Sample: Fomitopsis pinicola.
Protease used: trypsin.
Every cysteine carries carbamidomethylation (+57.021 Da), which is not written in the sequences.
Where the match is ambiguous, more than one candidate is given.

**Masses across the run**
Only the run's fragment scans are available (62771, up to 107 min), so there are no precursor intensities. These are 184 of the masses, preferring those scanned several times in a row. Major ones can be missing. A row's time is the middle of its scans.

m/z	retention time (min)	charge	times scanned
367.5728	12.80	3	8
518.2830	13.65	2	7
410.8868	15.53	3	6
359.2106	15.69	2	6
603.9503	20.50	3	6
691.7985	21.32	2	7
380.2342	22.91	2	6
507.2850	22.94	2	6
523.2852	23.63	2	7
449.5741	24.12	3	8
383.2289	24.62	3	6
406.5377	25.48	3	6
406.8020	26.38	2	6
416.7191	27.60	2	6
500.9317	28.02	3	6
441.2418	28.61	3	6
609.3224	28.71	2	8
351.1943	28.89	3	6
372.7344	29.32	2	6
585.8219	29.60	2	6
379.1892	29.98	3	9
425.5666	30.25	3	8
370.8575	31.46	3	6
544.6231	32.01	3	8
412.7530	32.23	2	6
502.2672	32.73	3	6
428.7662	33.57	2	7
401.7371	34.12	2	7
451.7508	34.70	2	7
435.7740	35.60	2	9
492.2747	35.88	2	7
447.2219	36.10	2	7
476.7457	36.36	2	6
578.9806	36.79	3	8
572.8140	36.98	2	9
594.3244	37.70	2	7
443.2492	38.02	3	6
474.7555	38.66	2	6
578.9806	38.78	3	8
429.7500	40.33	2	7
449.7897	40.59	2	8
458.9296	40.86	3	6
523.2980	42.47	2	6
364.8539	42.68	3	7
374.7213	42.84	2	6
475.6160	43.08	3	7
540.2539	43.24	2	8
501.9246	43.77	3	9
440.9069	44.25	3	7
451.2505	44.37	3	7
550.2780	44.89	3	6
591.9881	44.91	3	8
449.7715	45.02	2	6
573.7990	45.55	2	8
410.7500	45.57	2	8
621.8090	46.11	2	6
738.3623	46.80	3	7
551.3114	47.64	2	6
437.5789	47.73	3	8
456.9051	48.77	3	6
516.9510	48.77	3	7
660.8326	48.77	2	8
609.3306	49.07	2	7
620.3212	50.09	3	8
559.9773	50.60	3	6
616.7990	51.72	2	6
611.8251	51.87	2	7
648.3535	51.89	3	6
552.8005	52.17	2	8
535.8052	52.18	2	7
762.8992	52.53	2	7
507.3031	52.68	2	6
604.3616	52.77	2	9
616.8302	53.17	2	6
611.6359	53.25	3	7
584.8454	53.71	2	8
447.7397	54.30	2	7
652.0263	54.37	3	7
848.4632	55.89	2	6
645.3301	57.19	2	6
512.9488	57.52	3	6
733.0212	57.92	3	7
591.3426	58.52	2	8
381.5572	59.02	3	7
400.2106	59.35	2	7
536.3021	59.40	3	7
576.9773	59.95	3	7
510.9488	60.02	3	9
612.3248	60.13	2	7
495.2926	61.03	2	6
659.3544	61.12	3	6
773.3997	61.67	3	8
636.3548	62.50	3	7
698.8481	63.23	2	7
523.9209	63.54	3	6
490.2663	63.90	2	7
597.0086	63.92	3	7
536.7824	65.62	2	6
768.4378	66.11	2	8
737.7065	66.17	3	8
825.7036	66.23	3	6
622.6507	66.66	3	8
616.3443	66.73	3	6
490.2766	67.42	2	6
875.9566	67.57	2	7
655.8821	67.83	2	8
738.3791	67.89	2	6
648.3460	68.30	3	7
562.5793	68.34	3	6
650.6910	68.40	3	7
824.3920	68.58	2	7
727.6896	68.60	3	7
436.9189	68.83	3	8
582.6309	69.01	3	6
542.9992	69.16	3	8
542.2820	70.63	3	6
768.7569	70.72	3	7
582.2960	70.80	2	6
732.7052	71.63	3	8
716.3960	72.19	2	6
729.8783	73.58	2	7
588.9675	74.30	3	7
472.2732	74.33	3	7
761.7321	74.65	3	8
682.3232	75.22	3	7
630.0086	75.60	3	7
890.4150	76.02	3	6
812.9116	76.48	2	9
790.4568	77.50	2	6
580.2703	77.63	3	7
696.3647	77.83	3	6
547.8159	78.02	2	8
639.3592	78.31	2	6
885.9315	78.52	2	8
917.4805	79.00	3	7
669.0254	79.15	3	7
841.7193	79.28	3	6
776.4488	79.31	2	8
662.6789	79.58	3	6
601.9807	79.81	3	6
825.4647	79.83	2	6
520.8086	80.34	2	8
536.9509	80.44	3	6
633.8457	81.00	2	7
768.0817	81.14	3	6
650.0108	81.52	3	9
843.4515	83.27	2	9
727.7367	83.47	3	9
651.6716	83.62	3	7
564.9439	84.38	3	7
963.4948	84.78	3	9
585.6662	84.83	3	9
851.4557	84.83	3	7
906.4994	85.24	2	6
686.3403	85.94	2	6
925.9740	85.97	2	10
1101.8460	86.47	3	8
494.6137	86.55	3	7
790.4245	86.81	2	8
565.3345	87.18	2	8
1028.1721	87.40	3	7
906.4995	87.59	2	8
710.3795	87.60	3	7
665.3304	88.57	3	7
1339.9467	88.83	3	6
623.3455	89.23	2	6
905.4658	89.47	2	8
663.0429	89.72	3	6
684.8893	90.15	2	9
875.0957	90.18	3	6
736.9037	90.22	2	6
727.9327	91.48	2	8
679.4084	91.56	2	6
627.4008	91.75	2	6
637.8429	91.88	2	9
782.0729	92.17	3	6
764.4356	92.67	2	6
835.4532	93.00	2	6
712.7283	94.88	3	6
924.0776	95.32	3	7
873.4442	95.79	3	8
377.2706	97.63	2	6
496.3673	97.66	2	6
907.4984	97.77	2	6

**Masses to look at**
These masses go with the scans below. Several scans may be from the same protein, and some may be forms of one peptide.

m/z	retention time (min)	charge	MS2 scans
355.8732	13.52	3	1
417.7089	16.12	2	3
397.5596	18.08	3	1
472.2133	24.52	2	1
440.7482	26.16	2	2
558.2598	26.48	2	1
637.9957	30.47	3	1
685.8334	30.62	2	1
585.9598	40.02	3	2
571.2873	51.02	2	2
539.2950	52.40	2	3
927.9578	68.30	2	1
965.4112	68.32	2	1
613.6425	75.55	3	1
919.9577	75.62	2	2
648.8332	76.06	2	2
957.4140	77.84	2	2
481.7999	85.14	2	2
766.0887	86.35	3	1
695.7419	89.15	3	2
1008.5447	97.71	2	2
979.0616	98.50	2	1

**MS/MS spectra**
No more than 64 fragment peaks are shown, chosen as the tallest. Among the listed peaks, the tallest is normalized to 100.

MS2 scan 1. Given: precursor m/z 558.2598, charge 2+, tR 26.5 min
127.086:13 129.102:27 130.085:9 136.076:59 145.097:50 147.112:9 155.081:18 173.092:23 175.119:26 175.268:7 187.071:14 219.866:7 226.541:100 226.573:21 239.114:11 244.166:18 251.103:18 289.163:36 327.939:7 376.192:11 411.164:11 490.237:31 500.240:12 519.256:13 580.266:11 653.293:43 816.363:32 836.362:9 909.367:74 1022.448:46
Top candidate: EGLYYNGGSR 99%
Protein: Uncharacterized protein (FOMPIDRAFT_1032485, S8DSR7, Fomitopsis schrenkii)
Fragment assignments: [(136.08, "imm. Y"), (175.12, "y(1)"), (187.07, "b(2)"), (376.19, "y(4)"), (490.24, "y(5)"), (653.29, "y(6)"), (816.36, "y(7)"), (836.36, "b(8)-H2O")]

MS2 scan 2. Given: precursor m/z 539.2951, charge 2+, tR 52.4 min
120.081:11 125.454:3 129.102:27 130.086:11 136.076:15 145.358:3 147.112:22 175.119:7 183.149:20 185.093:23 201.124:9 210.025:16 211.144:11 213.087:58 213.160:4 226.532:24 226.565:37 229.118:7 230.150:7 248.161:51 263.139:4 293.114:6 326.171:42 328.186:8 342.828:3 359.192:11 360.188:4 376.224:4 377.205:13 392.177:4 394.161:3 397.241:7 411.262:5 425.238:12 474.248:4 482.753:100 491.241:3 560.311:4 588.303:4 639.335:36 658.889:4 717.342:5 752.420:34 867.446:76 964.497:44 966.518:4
Top candidate: LPDLVYETK 99%
Protein: D-lactate dehydrogenase (cytochrome) (FOMPIDRAFT_129619, S8FJL4, Fomitopsis schrenkii)
Fragment assignments: [(129.10, "y(1)-H2O"), (130.09, "y(1)-NH3"), (136.08, "imm. Y"), (147.11, "y(1)"), (183.15, "a(2)"), (185.09, "int PD-CO"), (201.12, "int DL-CO"), (211.14, "b(2)"), (213.09, "int PD"), (213.16, "int LV"), (229.12, "int DL"), (230.15, "y(2)-H2O"), (248.16, "y(2)"), (263.14, "int VY"), (293.11, "int YE"), (326.17, "b(3)"), (328.19, "int DLV"), (359.19, "y(3)-H2O"), (376.22, "int LVY"), (377.21, "y(3)"), (394.16, "int YET"), (425.24, "int PDLV"), (482.75, "y(8)++"), (588.30, "int PDLVY"), (639.34, "y(5)"), (717.34, "int PDLVYE"), (752.42, "y(6)"), (867.45, "y(7)"), (964.50, "y(8)")]

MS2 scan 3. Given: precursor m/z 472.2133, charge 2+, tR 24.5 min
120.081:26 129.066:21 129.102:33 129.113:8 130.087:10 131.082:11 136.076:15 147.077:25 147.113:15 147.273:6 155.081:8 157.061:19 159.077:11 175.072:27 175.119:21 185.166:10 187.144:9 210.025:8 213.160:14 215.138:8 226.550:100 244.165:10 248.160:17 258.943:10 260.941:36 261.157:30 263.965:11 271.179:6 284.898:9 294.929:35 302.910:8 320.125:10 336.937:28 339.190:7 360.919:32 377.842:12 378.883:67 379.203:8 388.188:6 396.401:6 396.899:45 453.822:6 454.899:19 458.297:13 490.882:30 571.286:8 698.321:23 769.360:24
Top candidate: SSAGFDMTK 99%
Protein: D-lactate dehydrogenase (cytochrome) (FOMPIDRAFT_129619, S8FJL4, Fomitopsis schrenkii)
Fragment assignments: [(120.08, "imm. F"), (129.10, "y(1)-H2O"), (130.09, "y(1)-NH3"), (147.08, "a(2)"), (147.11, "y(1)"), (157.06, "b(2)-H2O"), (175.07, "b(2)"), (248.16, "y(2)"), (320.13, "int GFD"), (379.20, "y(3)"), (698.32, "y(6)"), (769.36, "y(7)")]

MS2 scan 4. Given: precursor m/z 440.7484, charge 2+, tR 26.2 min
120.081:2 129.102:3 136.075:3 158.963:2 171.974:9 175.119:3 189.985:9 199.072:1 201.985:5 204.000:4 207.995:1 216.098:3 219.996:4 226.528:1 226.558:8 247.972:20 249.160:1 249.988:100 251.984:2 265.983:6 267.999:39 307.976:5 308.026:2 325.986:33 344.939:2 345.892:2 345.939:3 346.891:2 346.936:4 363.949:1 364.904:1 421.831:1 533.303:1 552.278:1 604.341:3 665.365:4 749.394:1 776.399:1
Top candidate: KSTIFER 25%; or another sequence or form 75%
Protein: DUF6534 domain-containing protein (DAEQUDRAFT_739701, A0A165NGQ8, Daedalea quercina), if the peptide is right
Fragment assignments: [(120.08, "imm. F"), (175.12, "y(1)"), (665.37, "y(5)")]

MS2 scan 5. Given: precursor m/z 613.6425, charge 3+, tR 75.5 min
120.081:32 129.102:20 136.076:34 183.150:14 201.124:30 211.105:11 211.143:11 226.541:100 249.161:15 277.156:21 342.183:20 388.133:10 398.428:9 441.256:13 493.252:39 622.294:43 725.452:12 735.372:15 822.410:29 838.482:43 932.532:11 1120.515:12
Top candidate: MPIVPYSGATSLEGNFR 90%
Protein: D-lactate dehydrogenase (cytochrome) (FOMPIDRAFT_129619, S8FJL4, Fomitopsis schrenkii)
Fragment assignments: [(120.08, "imm. F"), (136.08, "imm. Y"), (183.15, "int PI-CO"), (201.12, "int SL"), (211.14, "int PI"), (342.18, "b(3)"), (441.26, "b(4)"), (493.25, "y(4)"), (622.29, "y(5)"), (735.37, "y(6)"), (822.41, "y(7)")]

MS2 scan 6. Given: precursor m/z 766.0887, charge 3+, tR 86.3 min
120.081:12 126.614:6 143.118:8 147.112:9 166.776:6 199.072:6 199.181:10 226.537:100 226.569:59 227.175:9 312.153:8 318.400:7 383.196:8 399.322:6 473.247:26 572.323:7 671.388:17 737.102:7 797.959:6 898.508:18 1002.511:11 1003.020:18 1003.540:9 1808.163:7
Top candidate: ILGDSSLVLTEQAAGGIVVPGSGR 60%; or another sequence or form 40%
Protein: Uncharacterized protein (FOMPIDRAFT_1032485, S8DSR7, Fomitopsis schrenkii), if the peptide is right
Fragment assignments: [(199.18, "a(2)"), (227.18, "b(2)"), (473.25, "y(5)"), (572.32, "y(6)"), (671.39, "y(7)"), (898.51, "b(9)")]

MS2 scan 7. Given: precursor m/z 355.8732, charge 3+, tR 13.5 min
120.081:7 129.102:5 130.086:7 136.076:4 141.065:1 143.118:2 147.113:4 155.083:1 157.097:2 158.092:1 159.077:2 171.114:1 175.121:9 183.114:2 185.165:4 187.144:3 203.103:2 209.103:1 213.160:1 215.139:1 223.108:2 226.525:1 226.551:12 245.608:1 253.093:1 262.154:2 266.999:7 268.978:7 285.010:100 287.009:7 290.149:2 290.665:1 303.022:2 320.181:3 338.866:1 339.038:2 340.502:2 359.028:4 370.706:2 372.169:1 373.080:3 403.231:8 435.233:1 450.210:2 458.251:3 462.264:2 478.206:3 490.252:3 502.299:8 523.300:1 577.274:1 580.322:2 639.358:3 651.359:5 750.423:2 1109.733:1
Top candidate: TTIVAGPAHAK 90%
Protein: Uncharacterized protein (FOMPIDRAFT_1032485, S8DSR7, Fomitopsis schrenkii)
Fragment assignments: [(129.10, "y(1)-H2O"), (130.09, "y(1)-NH3"), (147.11, "y(1)"), (203.10, "b(2)"), (262.15, "y(5)++"), (290.67, "y(6)++"), (523.30, "y(5)"), (580.32, "y(6)"), (651.36, "y(7)"), (750.42, "y(8)")]

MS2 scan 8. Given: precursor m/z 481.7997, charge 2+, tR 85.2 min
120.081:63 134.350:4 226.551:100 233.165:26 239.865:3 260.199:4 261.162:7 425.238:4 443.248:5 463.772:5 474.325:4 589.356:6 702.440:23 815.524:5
Top candidate: FLLDLTLK 99%
Protein: Uncharacterized protein (FOMPIDRAFT_1032485, S8DSR7, Fomitopsis schrenkii)
Fragment assignments: [(120.08, "imm. F"), (233.17, "a(2)"), (260.20, "y(2)"), (261.16, "b(2)"), (443.25, "int LDLT"), (474.33, "y(4)"), (589.36, "y(5)"), (702.44, "y(6)"), (815.52, "y(7)")]

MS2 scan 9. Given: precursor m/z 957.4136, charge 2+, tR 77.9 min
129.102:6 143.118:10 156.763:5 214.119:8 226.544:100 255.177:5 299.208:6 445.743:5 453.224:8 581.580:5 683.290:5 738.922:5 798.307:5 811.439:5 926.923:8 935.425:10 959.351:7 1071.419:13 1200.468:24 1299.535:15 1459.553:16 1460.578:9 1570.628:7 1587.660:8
Top candidate: GVGIQCVELCDDDFMR 99%
Protein: D-lactate dehydrogenase (cytochrome) (FOMPIDRAFT_129619, S8FJL4, Fomitopsis schrenkii)
Fragment assignments: [(129.10, "a(2)"), (214.12, "b(3)"), (453.22, "y(3)"), (683.29, "y(5)"), (798.31, "y(6)"), (1071.42, "y(8)"), (1200.47, "y(9)"), (1299.54, "y(10)"), (1459.55, "y(11)"), (1570.63, "y(12)-NH3")]

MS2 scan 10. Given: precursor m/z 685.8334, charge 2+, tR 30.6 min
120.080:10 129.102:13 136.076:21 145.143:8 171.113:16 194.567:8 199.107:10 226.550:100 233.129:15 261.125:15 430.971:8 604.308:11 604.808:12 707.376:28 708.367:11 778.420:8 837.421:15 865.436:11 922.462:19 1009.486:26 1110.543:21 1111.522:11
Top candidate: YPTSGSAPSSFAAK 99%
Protein: Phosphoglycerate mutase-like protein (FOMPIDRAFT_1046469, S8G0X2, Fomitopsis schrenkii)
Fragment assignments: [(120.08, "imm. F"), (129.10, "y(1)-H2O"), (136.08, "imm. Y"), (171.11, "int PT-CO"), (199.11, "int PT"), (233.13, "a(2)"), (261.13, "b(2)"), (604.31, "y(13)++"), (604.81, "y(13)++ iso1"), (707.38, "y(7)"), (778.42, "y(8)"), (865.44, "y(9)"), (922.46, "y(10)"), (1009.49, "y(11)"), (1110.54, "y(12)")]

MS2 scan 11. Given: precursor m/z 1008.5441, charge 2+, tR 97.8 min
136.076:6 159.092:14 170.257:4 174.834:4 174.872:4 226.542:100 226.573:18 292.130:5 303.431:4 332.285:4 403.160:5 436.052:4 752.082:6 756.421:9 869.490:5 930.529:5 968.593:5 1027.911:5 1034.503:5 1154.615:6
Top candidate: SEWFLNATVVLPNGEVIK 60%; or another sequence or form 40%
Protein: D-lactate dehydrogenase (cytochrome) (FOMPIDRAFT_129619, S8FJL4, Fomitopsis schrenkii), if the peptide is right
Fragment assignments: [(159.09, "imm. W"), (403.16, "b(3)"), (756.42, "y(7)"), (968.59, "y(9)")]

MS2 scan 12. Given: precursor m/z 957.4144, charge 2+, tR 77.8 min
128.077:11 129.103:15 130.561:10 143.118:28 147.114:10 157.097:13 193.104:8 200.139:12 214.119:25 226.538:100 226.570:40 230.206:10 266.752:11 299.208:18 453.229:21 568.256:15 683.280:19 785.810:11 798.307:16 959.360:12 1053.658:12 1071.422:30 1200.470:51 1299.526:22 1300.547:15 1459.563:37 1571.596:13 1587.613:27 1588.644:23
Same precursor as scan 9 and at about the same time. Recurring here: scan 9's b(3), y(3), y(5), y(6), y(8), y(9), y(10) and y(11).
Top candidate: GVGIQCVELCDDDFMR 99%
Protein: D-lactate dehydrogenase (cytochrome) (FOMPIDRAFT_129619, S8FJL4, Fomitopsis schrenkii)
Fragment assignments: [(129.10, "a(2)"), (157.10, "b(2)"), (214.12, "b(3)"), (453.23, "y(3)"), (568.26, "y(4)"), (683.28, "y(5)"), (785.81, "y(12)-NH3++"), (798.31, "y(6)"), (1071.42, "y(8)"), (1200.47, "y(9)"), (1299.53, "y(10)"), (1459.56, "y(11)"), (1587.61, "y(12)")]

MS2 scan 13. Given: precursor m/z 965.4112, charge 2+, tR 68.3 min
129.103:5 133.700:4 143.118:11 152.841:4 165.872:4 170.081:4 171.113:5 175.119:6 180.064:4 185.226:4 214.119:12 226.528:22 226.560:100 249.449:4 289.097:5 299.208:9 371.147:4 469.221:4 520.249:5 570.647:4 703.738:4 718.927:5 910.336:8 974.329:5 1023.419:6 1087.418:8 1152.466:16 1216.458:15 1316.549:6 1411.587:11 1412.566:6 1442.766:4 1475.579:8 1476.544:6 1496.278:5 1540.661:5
Relative to scan 12, the neutral mass is about 15.99 Da heavier. Recurring here: that scan's b(3). Moved by the same mass: scan 12's y(3) to 469.22, y(8) to 1087.42, y(9) to 1216.46.
Top candidate: GVGIQCVELCDDDFM(ox)R 90%
Protein: D-lactate dehydrogenase (cytochrome) (FOMPIDRAFT_129619, S8FJL4, Fomitopsis schrenkii)
Fragment assignments: [(129.10, "a(2)"), (175.12, "y(1)"), (214.12, "b(3)"), (469.22, "y(3)"), (520.25, "y(4)-CH4SO"), (910.34, "y(7)-CH4SO"), (974.33, "y(7)"), (1023.42, "y(8)-CH4SO"), (1087.42, "y(8)"), (1152.47, "y(9)-CH4SO"), (1216.46, "y(9)")]

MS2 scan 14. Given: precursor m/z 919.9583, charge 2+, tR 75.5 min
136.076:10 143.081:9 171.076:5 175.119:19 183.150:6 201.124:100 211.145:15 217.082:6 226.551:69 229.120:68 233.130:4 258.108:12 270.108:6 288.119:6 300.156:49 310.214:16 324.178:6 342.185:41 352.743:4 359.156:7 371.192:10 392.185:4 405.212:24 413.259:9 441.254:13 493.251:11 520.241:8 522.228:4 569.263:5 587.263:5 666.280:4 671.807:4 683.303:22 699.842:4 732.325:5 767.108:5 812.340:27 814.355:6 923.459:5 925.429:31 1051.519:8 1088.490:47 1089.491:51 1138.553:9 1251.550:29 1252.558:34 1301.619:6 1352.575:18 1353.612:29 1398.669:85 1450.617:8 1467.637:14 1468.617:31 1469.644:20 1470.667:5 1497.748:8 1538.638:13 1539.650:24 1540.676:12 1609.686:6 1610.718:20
The same neutral mass as scan 5, in a different charge state and at about the same time. Shared peaks include that scan's b(3), b(4) and y(4).
Top candidate: MPIVPYSGATSLEGNFR 99%
Protein: D-lactate dehydrogenase (cytochrome) (FOMPIDRAFT_129619, S8FJL4, Fomitopsis schrenkii)
Fragment assignments: [(136.08, "imm. Y"), (175.12, "y(1)"), (324.18, "b(3)-H2O"), (342.19, "b(3)"), (413.26, "a(4)"), (441.25, "b(4)"), (493.25, "y(4)"), (699.84, "y(13)++"), (923.46, "y(8)"), (1051.52, "y(10)"), (1138.55, "y(11)"), (1301.62, "y(12)"), (1398.67, "y(13)"), (1497.75, "y(14)")]
Further peaks fit a co-eluting peptide: DIAADTYYLEYDTER, 2+, precursor 919.41. Ions: b(2) 229.12, b(3) 300.16, b(4) 371.19, y(3) 405.21, y(4) 520.24, y(5) 683.30, y(6) 812.34, y(7) 925.43, y(8) 1088.49, y(9) 1251.55, y(11) 1467.64

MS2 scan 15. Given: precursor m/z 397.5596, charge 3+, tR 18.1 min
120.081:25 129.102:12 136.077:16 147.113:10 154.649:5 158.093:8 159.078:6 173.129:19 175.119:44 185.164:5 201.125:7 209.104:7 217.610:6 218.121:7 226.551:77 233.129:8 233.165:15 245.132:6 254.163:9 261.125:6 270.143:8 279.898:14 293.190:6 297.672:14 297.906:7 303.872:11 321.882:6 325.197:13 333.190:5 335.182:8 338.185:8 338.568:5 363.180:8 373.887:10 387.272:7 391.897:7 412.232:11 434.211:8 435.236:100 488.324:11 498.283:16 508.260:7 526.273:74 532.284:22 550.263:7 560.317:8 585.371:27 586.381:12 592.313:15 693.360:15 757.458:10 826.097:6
Top candidate: APGAHATPTVIR 99%
Protein: 3-hydroxyanthranilate 3,4-dioxygenase (BNA1, S8DYK8, Fomitopsis schrenkii)
Fragment assignments: [(158.09, "y(1)-NH3"), (175.12, "y(1)"), (217.61, "b(5)++"), (293.19, "y(5)++"), (387.27, "y(3)"), (434.21, "b(5)"), (488.32, "y(4)"), (560.32, "y(11)++"), (585.37, "y(5)"), (757.46, "y(7)")]
Further peaks fit a co-eluting peptide: RPASNIDPYR, 3+, precursor 396.88. Ions: b(2) 254.16, b(3) 325.20, y(2) 338.19, b(4) 412.23, y(3) 435.24, b(5) 526.27, y(4) 550.26

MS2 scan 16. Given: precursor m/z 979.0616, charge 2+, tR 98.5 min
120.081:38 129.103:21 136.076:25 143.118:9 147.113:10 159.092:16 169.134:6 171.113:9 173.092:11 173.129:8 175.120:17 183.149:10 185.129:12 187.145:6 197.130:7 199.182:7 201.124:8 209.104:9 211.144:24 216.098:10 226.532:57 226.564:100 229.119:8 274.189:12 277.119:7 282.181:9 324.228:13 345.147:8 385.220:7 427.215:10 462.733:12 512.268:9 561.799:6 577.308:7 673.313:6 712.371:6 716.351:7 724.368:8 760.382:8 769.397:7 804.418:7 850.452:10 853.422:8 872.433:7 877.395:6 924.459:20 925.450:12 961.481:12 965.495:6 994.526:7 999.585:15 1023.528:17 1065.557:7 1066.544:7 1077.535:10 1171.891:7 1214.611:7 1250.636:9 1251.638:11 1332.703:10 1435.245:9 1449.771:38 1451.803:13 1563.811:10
Top candidate: LAPLLPTSVAVVYFPDVR 90%
Protein: D-lactate dehydrogenase (cytochrome) (FOMPIDRAFT_129619, S8FJL4, Fomitopsis schrenkii)
Fragment assignments: [(120.08, "imm. F"), (136.08, "imm. Y"), (175.12, "y(1)"), (185.13, "b(2)"), (274.19, "y(2)"), (282.18, "b(3)"), (994.53, "y(8)"), (1065.56, "y(9)"), (1449.77, "y(13)")]

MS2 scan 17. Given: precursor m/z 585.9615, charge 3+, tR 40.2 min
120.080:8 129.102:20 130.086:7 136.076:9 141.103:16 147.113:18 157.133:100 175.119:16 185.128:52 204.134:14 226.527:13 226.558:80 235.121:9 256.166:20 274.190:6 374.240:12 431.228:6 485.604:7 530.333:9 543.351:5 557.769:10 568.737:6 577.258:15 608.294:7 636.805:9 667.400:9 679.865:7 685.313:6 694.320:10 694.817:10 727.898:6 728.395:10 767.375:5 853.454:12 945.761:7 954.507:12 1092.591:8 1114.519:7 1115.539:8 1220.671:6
Top candidate: AIALDGTCTGEHGVGLGK 99%
Protein: D-lactate dehydrogenase (cytochrome) (FOMPIDRAFT_129619, S8FJL4, Fomitopsis schrenkii)
Fragment assignments: [(129.10, "y(1)-H2O"), (130.09, "y(1)-NH3"), (147.11, "y(1)"), (157.13, "a(2)"), (185.13, "b(2)"), (204.13, "y(2)"), (256.17, "b(3)"), (374.24, "y(4)"), (530.33, "y(6)"), (557.77, "y(11)++"), (608.29, "y(12)++"), (636.81, "y(13)++"), (685.31, "y(14)-H2O++"), (694.32, "y(14)++"), (694.82, "y(14)++ iso1"), (853.45, "y(9)"), (954.51, "y(10)")]

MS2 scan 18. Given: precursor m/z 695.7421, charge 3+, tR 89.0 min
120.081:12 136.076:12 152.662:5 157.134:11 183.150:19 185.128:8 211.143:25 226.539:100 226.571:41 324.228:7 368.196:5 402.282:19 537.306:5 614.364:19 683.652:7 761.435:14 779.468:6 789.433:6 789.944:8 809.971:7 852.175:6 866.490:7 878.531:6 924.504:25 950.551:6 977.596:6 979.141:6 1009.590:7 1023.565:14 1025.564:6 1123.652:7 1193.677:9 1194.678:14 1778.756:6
Relative to scan 16, the neutral mass is about 128.10 Da heavier. The peaks in common include that scan's b(2). Shifted by that mass: that scan's y(2) to 402.28 (y(3) here), y(9) to 1193.68 (y(10) here).
Top candidate: LAPLLPTSVAVVYFPDVRK 90%
Protein: D-lactate dehydrogenase (cytochrome) (FOMPIDRAFT_129619, S8FJL4, Fomitopsis schrenkii)
Fragment assignments: [(120.08, "imm. F"), (136.08, "imm. Y"), (157.13, "a(2)"), (185.13, "b(2)"), (324.23, "int PLL"), (402.28, "y(3)"), (614.36, "y(5)"), (761.44, "y(6)"), (789.43, "y(14)++"), (924.50, "y(7)"), (1023.57, "y(8)"), (1193.68, "y(10)")]

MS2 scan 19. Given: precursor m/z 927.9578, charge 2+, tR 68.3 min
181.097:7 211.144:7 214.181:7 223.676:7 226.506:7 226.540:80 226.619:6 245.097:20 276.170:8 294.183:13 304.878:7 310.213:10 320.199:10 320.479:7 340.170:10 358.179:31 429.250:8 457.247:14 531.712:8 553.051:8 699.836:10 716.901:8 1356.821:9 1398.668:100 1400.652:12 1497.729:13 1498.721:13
Against scan 14, this peptide measures about 16.00 Da heavier. Recurring here: that scan's y(13), y(13)++ and y(14). Moved by the same mass: scan 14's b(3) to 358.18, b(4) to 457.25.
Top candidate: M(ox)PIVPYSGATSLEGNFR 60%; or another sequence or form 40%
Protein: D-lactate dehydrogenase (cytochrome) (FOMPIDRAFT_129619, S8FJL4, Fomitopsis schrenkii), if the peptide is right
Fragment assignments: [(181.10, "b(2)-CH4SO"), (211.14, "int PI"), (245.10, "b(2)"), (294.18, "b(3)-CH4SO"), (310.21, "int PIV"), (340.17, "b(3)-H2O"), (358.18, "b(3)"), (429.25, "a(4)"), (457.25, "b(4)"), (699.84, "y(13)++"), (1398.67, "y(13)"), (1497.73, "y(14)"), (1498.72, "y(14) iso1")]

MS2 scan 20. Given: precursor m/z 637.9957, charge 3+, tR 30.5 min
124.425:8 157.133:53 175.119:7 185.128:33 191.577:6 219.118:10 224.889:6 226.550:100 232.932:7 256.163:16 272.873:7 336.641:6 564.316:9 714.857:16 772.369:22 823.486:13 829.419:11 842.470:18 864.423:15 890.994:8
Compared with scan 17, the neutral mass is about 156.10 Da heavier. Shared peaks include that scan's b(2) and b(3). Moved by the same mass, divided by the ion's charge: that scan's y(13)++ to 714.86 (y(14)++ here), y(14)++ to 772.37 (y(15)++ here).
Top candidate: AIALDGTCTGEHGVGLGKR 90%
Protein: D-lactate dehydrogenase (cytochrome) (FOMPIDRAFT_129619, S8FJL4, Fomitopsis schrenkii)
Fragment assignments: [(157.13, "a(2)"), (175.12, "y(1)"), (185.13, "b(2)"), (256.16, "b(3)"), (714.86, "y(14)++"), (772.37, "y(15)++"), (823.49, "y(8)"), (864.42, "y(17)++")]

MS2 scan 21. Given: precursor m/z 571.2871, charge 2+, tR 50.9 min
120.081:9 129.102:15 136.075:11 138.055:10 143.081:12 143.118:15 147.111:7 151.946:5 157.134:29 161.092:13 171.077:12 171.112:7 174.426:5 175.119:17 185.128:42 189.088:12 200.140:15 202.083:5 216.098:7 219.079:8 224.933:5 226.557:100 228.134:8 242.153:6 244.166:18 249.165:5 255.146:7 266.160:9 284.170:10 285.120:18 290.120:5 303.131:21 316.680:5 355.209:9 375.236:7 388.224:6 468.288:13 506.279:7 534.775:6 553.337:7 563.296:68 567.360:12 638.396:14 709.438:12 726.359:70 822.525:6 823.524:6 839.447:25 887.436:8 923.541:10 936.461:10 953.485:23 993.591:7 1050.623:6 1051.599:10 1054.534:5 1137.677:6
Top candidate: STNLYGMSLR 99%
Protein: D-lactate dehydrogenase (cytochrome) (FOMPIDRAFT_129619, S8FJL4, Fomitopsis schrenkii)
Fragment assignments: [(136.08, "imm. Y"), (161.09, "a(2)"), (171.08, "b(2)-H2O"), (175.12, "y(1)"), (189.09, "b(2)"), (285.12, "b(3)-H2O"), (303.13, "b(3)"), (375.24, "y(3)"), (506.28, "y(4)"), (563.30, "y(5)"), (726.36, "y(6)"), (839.45, "y(7)"), (936.46, "y(8)-NH3"), (953.49, "y(8)"), (1054.53, "y(9)")]
Further peaks fit a co-eluting peptide: IAVGGSSSGGNLAAVLAHK, 3+, precursor 570.32. Ions: y(1) 147.11, b(2) 185.13, y(2) 284.17, y(3) 355.21, y(5) 567.36, y(6) 638.40, y(7) 709.44, y(8) 822.53, y(10) 993.59

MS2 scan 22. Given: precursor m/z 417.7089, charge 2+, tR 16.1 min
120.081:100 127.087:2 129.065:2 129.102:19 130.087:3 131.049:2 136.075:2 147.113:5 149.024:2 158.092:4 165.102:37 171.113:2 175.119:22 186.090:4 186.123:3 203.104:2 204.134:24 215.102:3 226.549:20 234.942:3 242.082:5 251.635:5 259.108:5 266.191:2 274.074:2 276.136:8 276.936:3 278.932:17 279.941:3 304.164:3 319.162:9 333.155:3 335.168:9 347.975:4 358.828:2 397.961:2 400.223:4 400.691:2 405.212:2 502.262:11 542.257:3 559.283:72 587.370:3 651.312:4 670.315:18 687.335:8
Top candidate: FQGPTER 99%
Protein: D-lactate dehydrogenase (cytochrome) (FOMPIDRAFT_129619, S8FJL4, Fomitopsis schrenkii)
Fragment assignments: [(120.08, "imm. F"), (158.09, "y(1)-NH3"), (175.12, "y(1)"), (251.64, "y(4)++"), (259.11, "b(2)-NH3"), (276.14, "b(2)"), (304.16, "y(2)"), (333.16, "b(3)"), (335.17, "y(6)-H2O++"), (405.21, "y(3)"), (502.26, "y(4)"), (542.26, "y(5)-NH3"), (559.28, "y(5)"), (670.32, "y(6)-NH3"), (687.34, "y(6)")]

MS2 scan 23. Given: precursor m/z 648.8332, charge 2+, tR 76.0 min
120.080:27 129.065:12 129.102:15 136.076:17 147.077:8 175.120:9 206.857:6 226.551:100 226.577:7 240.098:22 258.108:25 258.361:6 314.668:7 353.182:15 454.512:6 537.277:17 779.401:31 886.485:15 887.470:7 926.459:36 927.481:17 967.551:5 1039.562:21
Top candidate: EQLFELGTGFR 99%
Protein: Phosphoglycerate mutase-like protein (FOMPIDRAFT_1046469, S8G0X2, Fomitopsis schrenkii)
Fragment assignments: [(120.08, "imm. F"), (175.12, "y(1)"), (240.10, "b(2)-H2O"), (258.11, "b(2)"), (353.18, "b(3)-H2O"), (537.28, "y(5)"), (779.40, "y(7)"), (926.46, "y(8)"), (1039.56, "y(9)")]

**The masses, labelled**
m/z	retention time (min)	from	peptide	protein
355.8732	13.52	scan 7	TTIVAGPAHAK	Uncharacterized protein (S8DSR7)
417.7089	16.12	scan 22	FQGPTER	D-lactate dehydrogenase (cytochrome) (S8FJL4)
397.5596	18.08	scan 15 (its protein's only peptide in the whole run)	APGAHATPTVIR	BNA1 (rests on one peptide)
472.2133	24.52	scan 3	SSAGFDMTK	D-lactate dehydrogenase (cytochrome) (S8FJL4)
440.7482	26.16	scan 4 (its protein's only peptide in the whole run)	KSTIFER (only a guess)	DUF6534 domain-containing protein (A0A165NGQ8), if the peptide is right (rests on one peptide)
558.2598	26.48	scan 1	EGLYYNGGSR	Uncharacterized protein (S8DSR7)
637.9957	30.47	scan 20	AIALDGTCTGEHGVGLGKR	D-lactate dehydrogenase (cytochrome) (S8FJL4)
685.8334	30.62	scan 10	YPTSGSAPSSFAAK	Phosphoglycerate mutase-like protein (S8G0X2)
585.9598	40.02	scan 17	AIALDGTCTGEHGVGLGK	D-lactate dehydrogenase (cytochrome) (S8FJL4)
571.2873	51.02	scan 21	STNLYGMSLR	D-lactate dehydrogenase (cytochrome) (S8FJL4)
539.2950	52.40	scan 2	LPDLVYETK	D-lactate dehydrogenase (cytochrome) (S8FJL4)
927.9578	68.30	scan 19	M(ox)PIVPYSGATSLEGNFR (uncertain)	D-lactate dehydrogenase (cytochrome) (S8FJL4), if the peptide is right
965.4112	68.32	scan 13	GVGIQCVELCDDDFM(ox)R	D-lactate dehydrogenase (cytochrome) (S8FJL4)
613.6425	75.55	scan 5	MPIVPYSGATSLEGNFR	D-lactate dehydrogenase (cytochrome) (S8FJL4)
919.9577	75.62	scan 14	MPIVPYSGATSLEGNFR	D-lactate dehydrogenase (cytochrome) (S8FJL4)
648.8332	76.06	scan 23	EQLFELGTGFR	Phosphoglycerate mutase-like protein (S8G0X2)
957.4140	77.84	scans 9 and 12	GVGIQCVELCDDDFMR	D-lactate dehydrogenase (cytochrome) (S8FJL4)
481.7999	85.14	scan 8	FLLDLTLK	Uncharacterized protein (S8DSR7)
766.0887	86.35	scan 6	ILGDSSLVLTEQAAGGIVVPGSGR (uncertain)	Uncharacterized protein (S8DSR7), if the peptide is right
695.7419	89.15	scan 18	LAPLLPTSVAVVYFPDVRK	D-lactate dehydrogenase (cytochrome) (S8FJL4)
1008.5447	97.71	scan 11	SEWFLNATVVLPNGEVIK (uncertain)	D-lactate dehydrogenase (cytochrome) (S8FJL4), if the peptide is right
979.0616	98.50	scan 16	LAPLLPTSVAVVYFPDVR	D-lactate dehydrogenase (cytochrome) (S8FJL4)

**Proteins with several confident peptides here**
- Scans 1, 7 and 8: 3 peptides of Uncharacterized protein (FOMPIDRAFT_1032485, S8DSR7, Fomitopsis schrenkii). These scans cover residues 53-62, 148-155 and 176-186 of its 487 residues. Scan 6 may belong here too.
- Scans 2, 3, 5, 9, 12, 13, 14, 16, 17, 18, 20, 21 and 22: 10 peptides of D-lactate dehydrogenase (cytochrome) (FOMPIDRAFT_129619, S8FJL4, Fomitopsis schrenkii). These scans cover residues 151-167, 274-282, 301-319, 331-356, 368-374, 439-447 and 494-512 of its 585 residues. Scans 11 and 19 may belong here too.
- Scans 10 and 23: 2 peptides of Phosphoglycerate mutase-like protein (FOMPIDRAFT_1046469, S8G0X2, Fomitopsis schrenkii). These scans cover residues 143-156 and 193-203 of its 550 residues.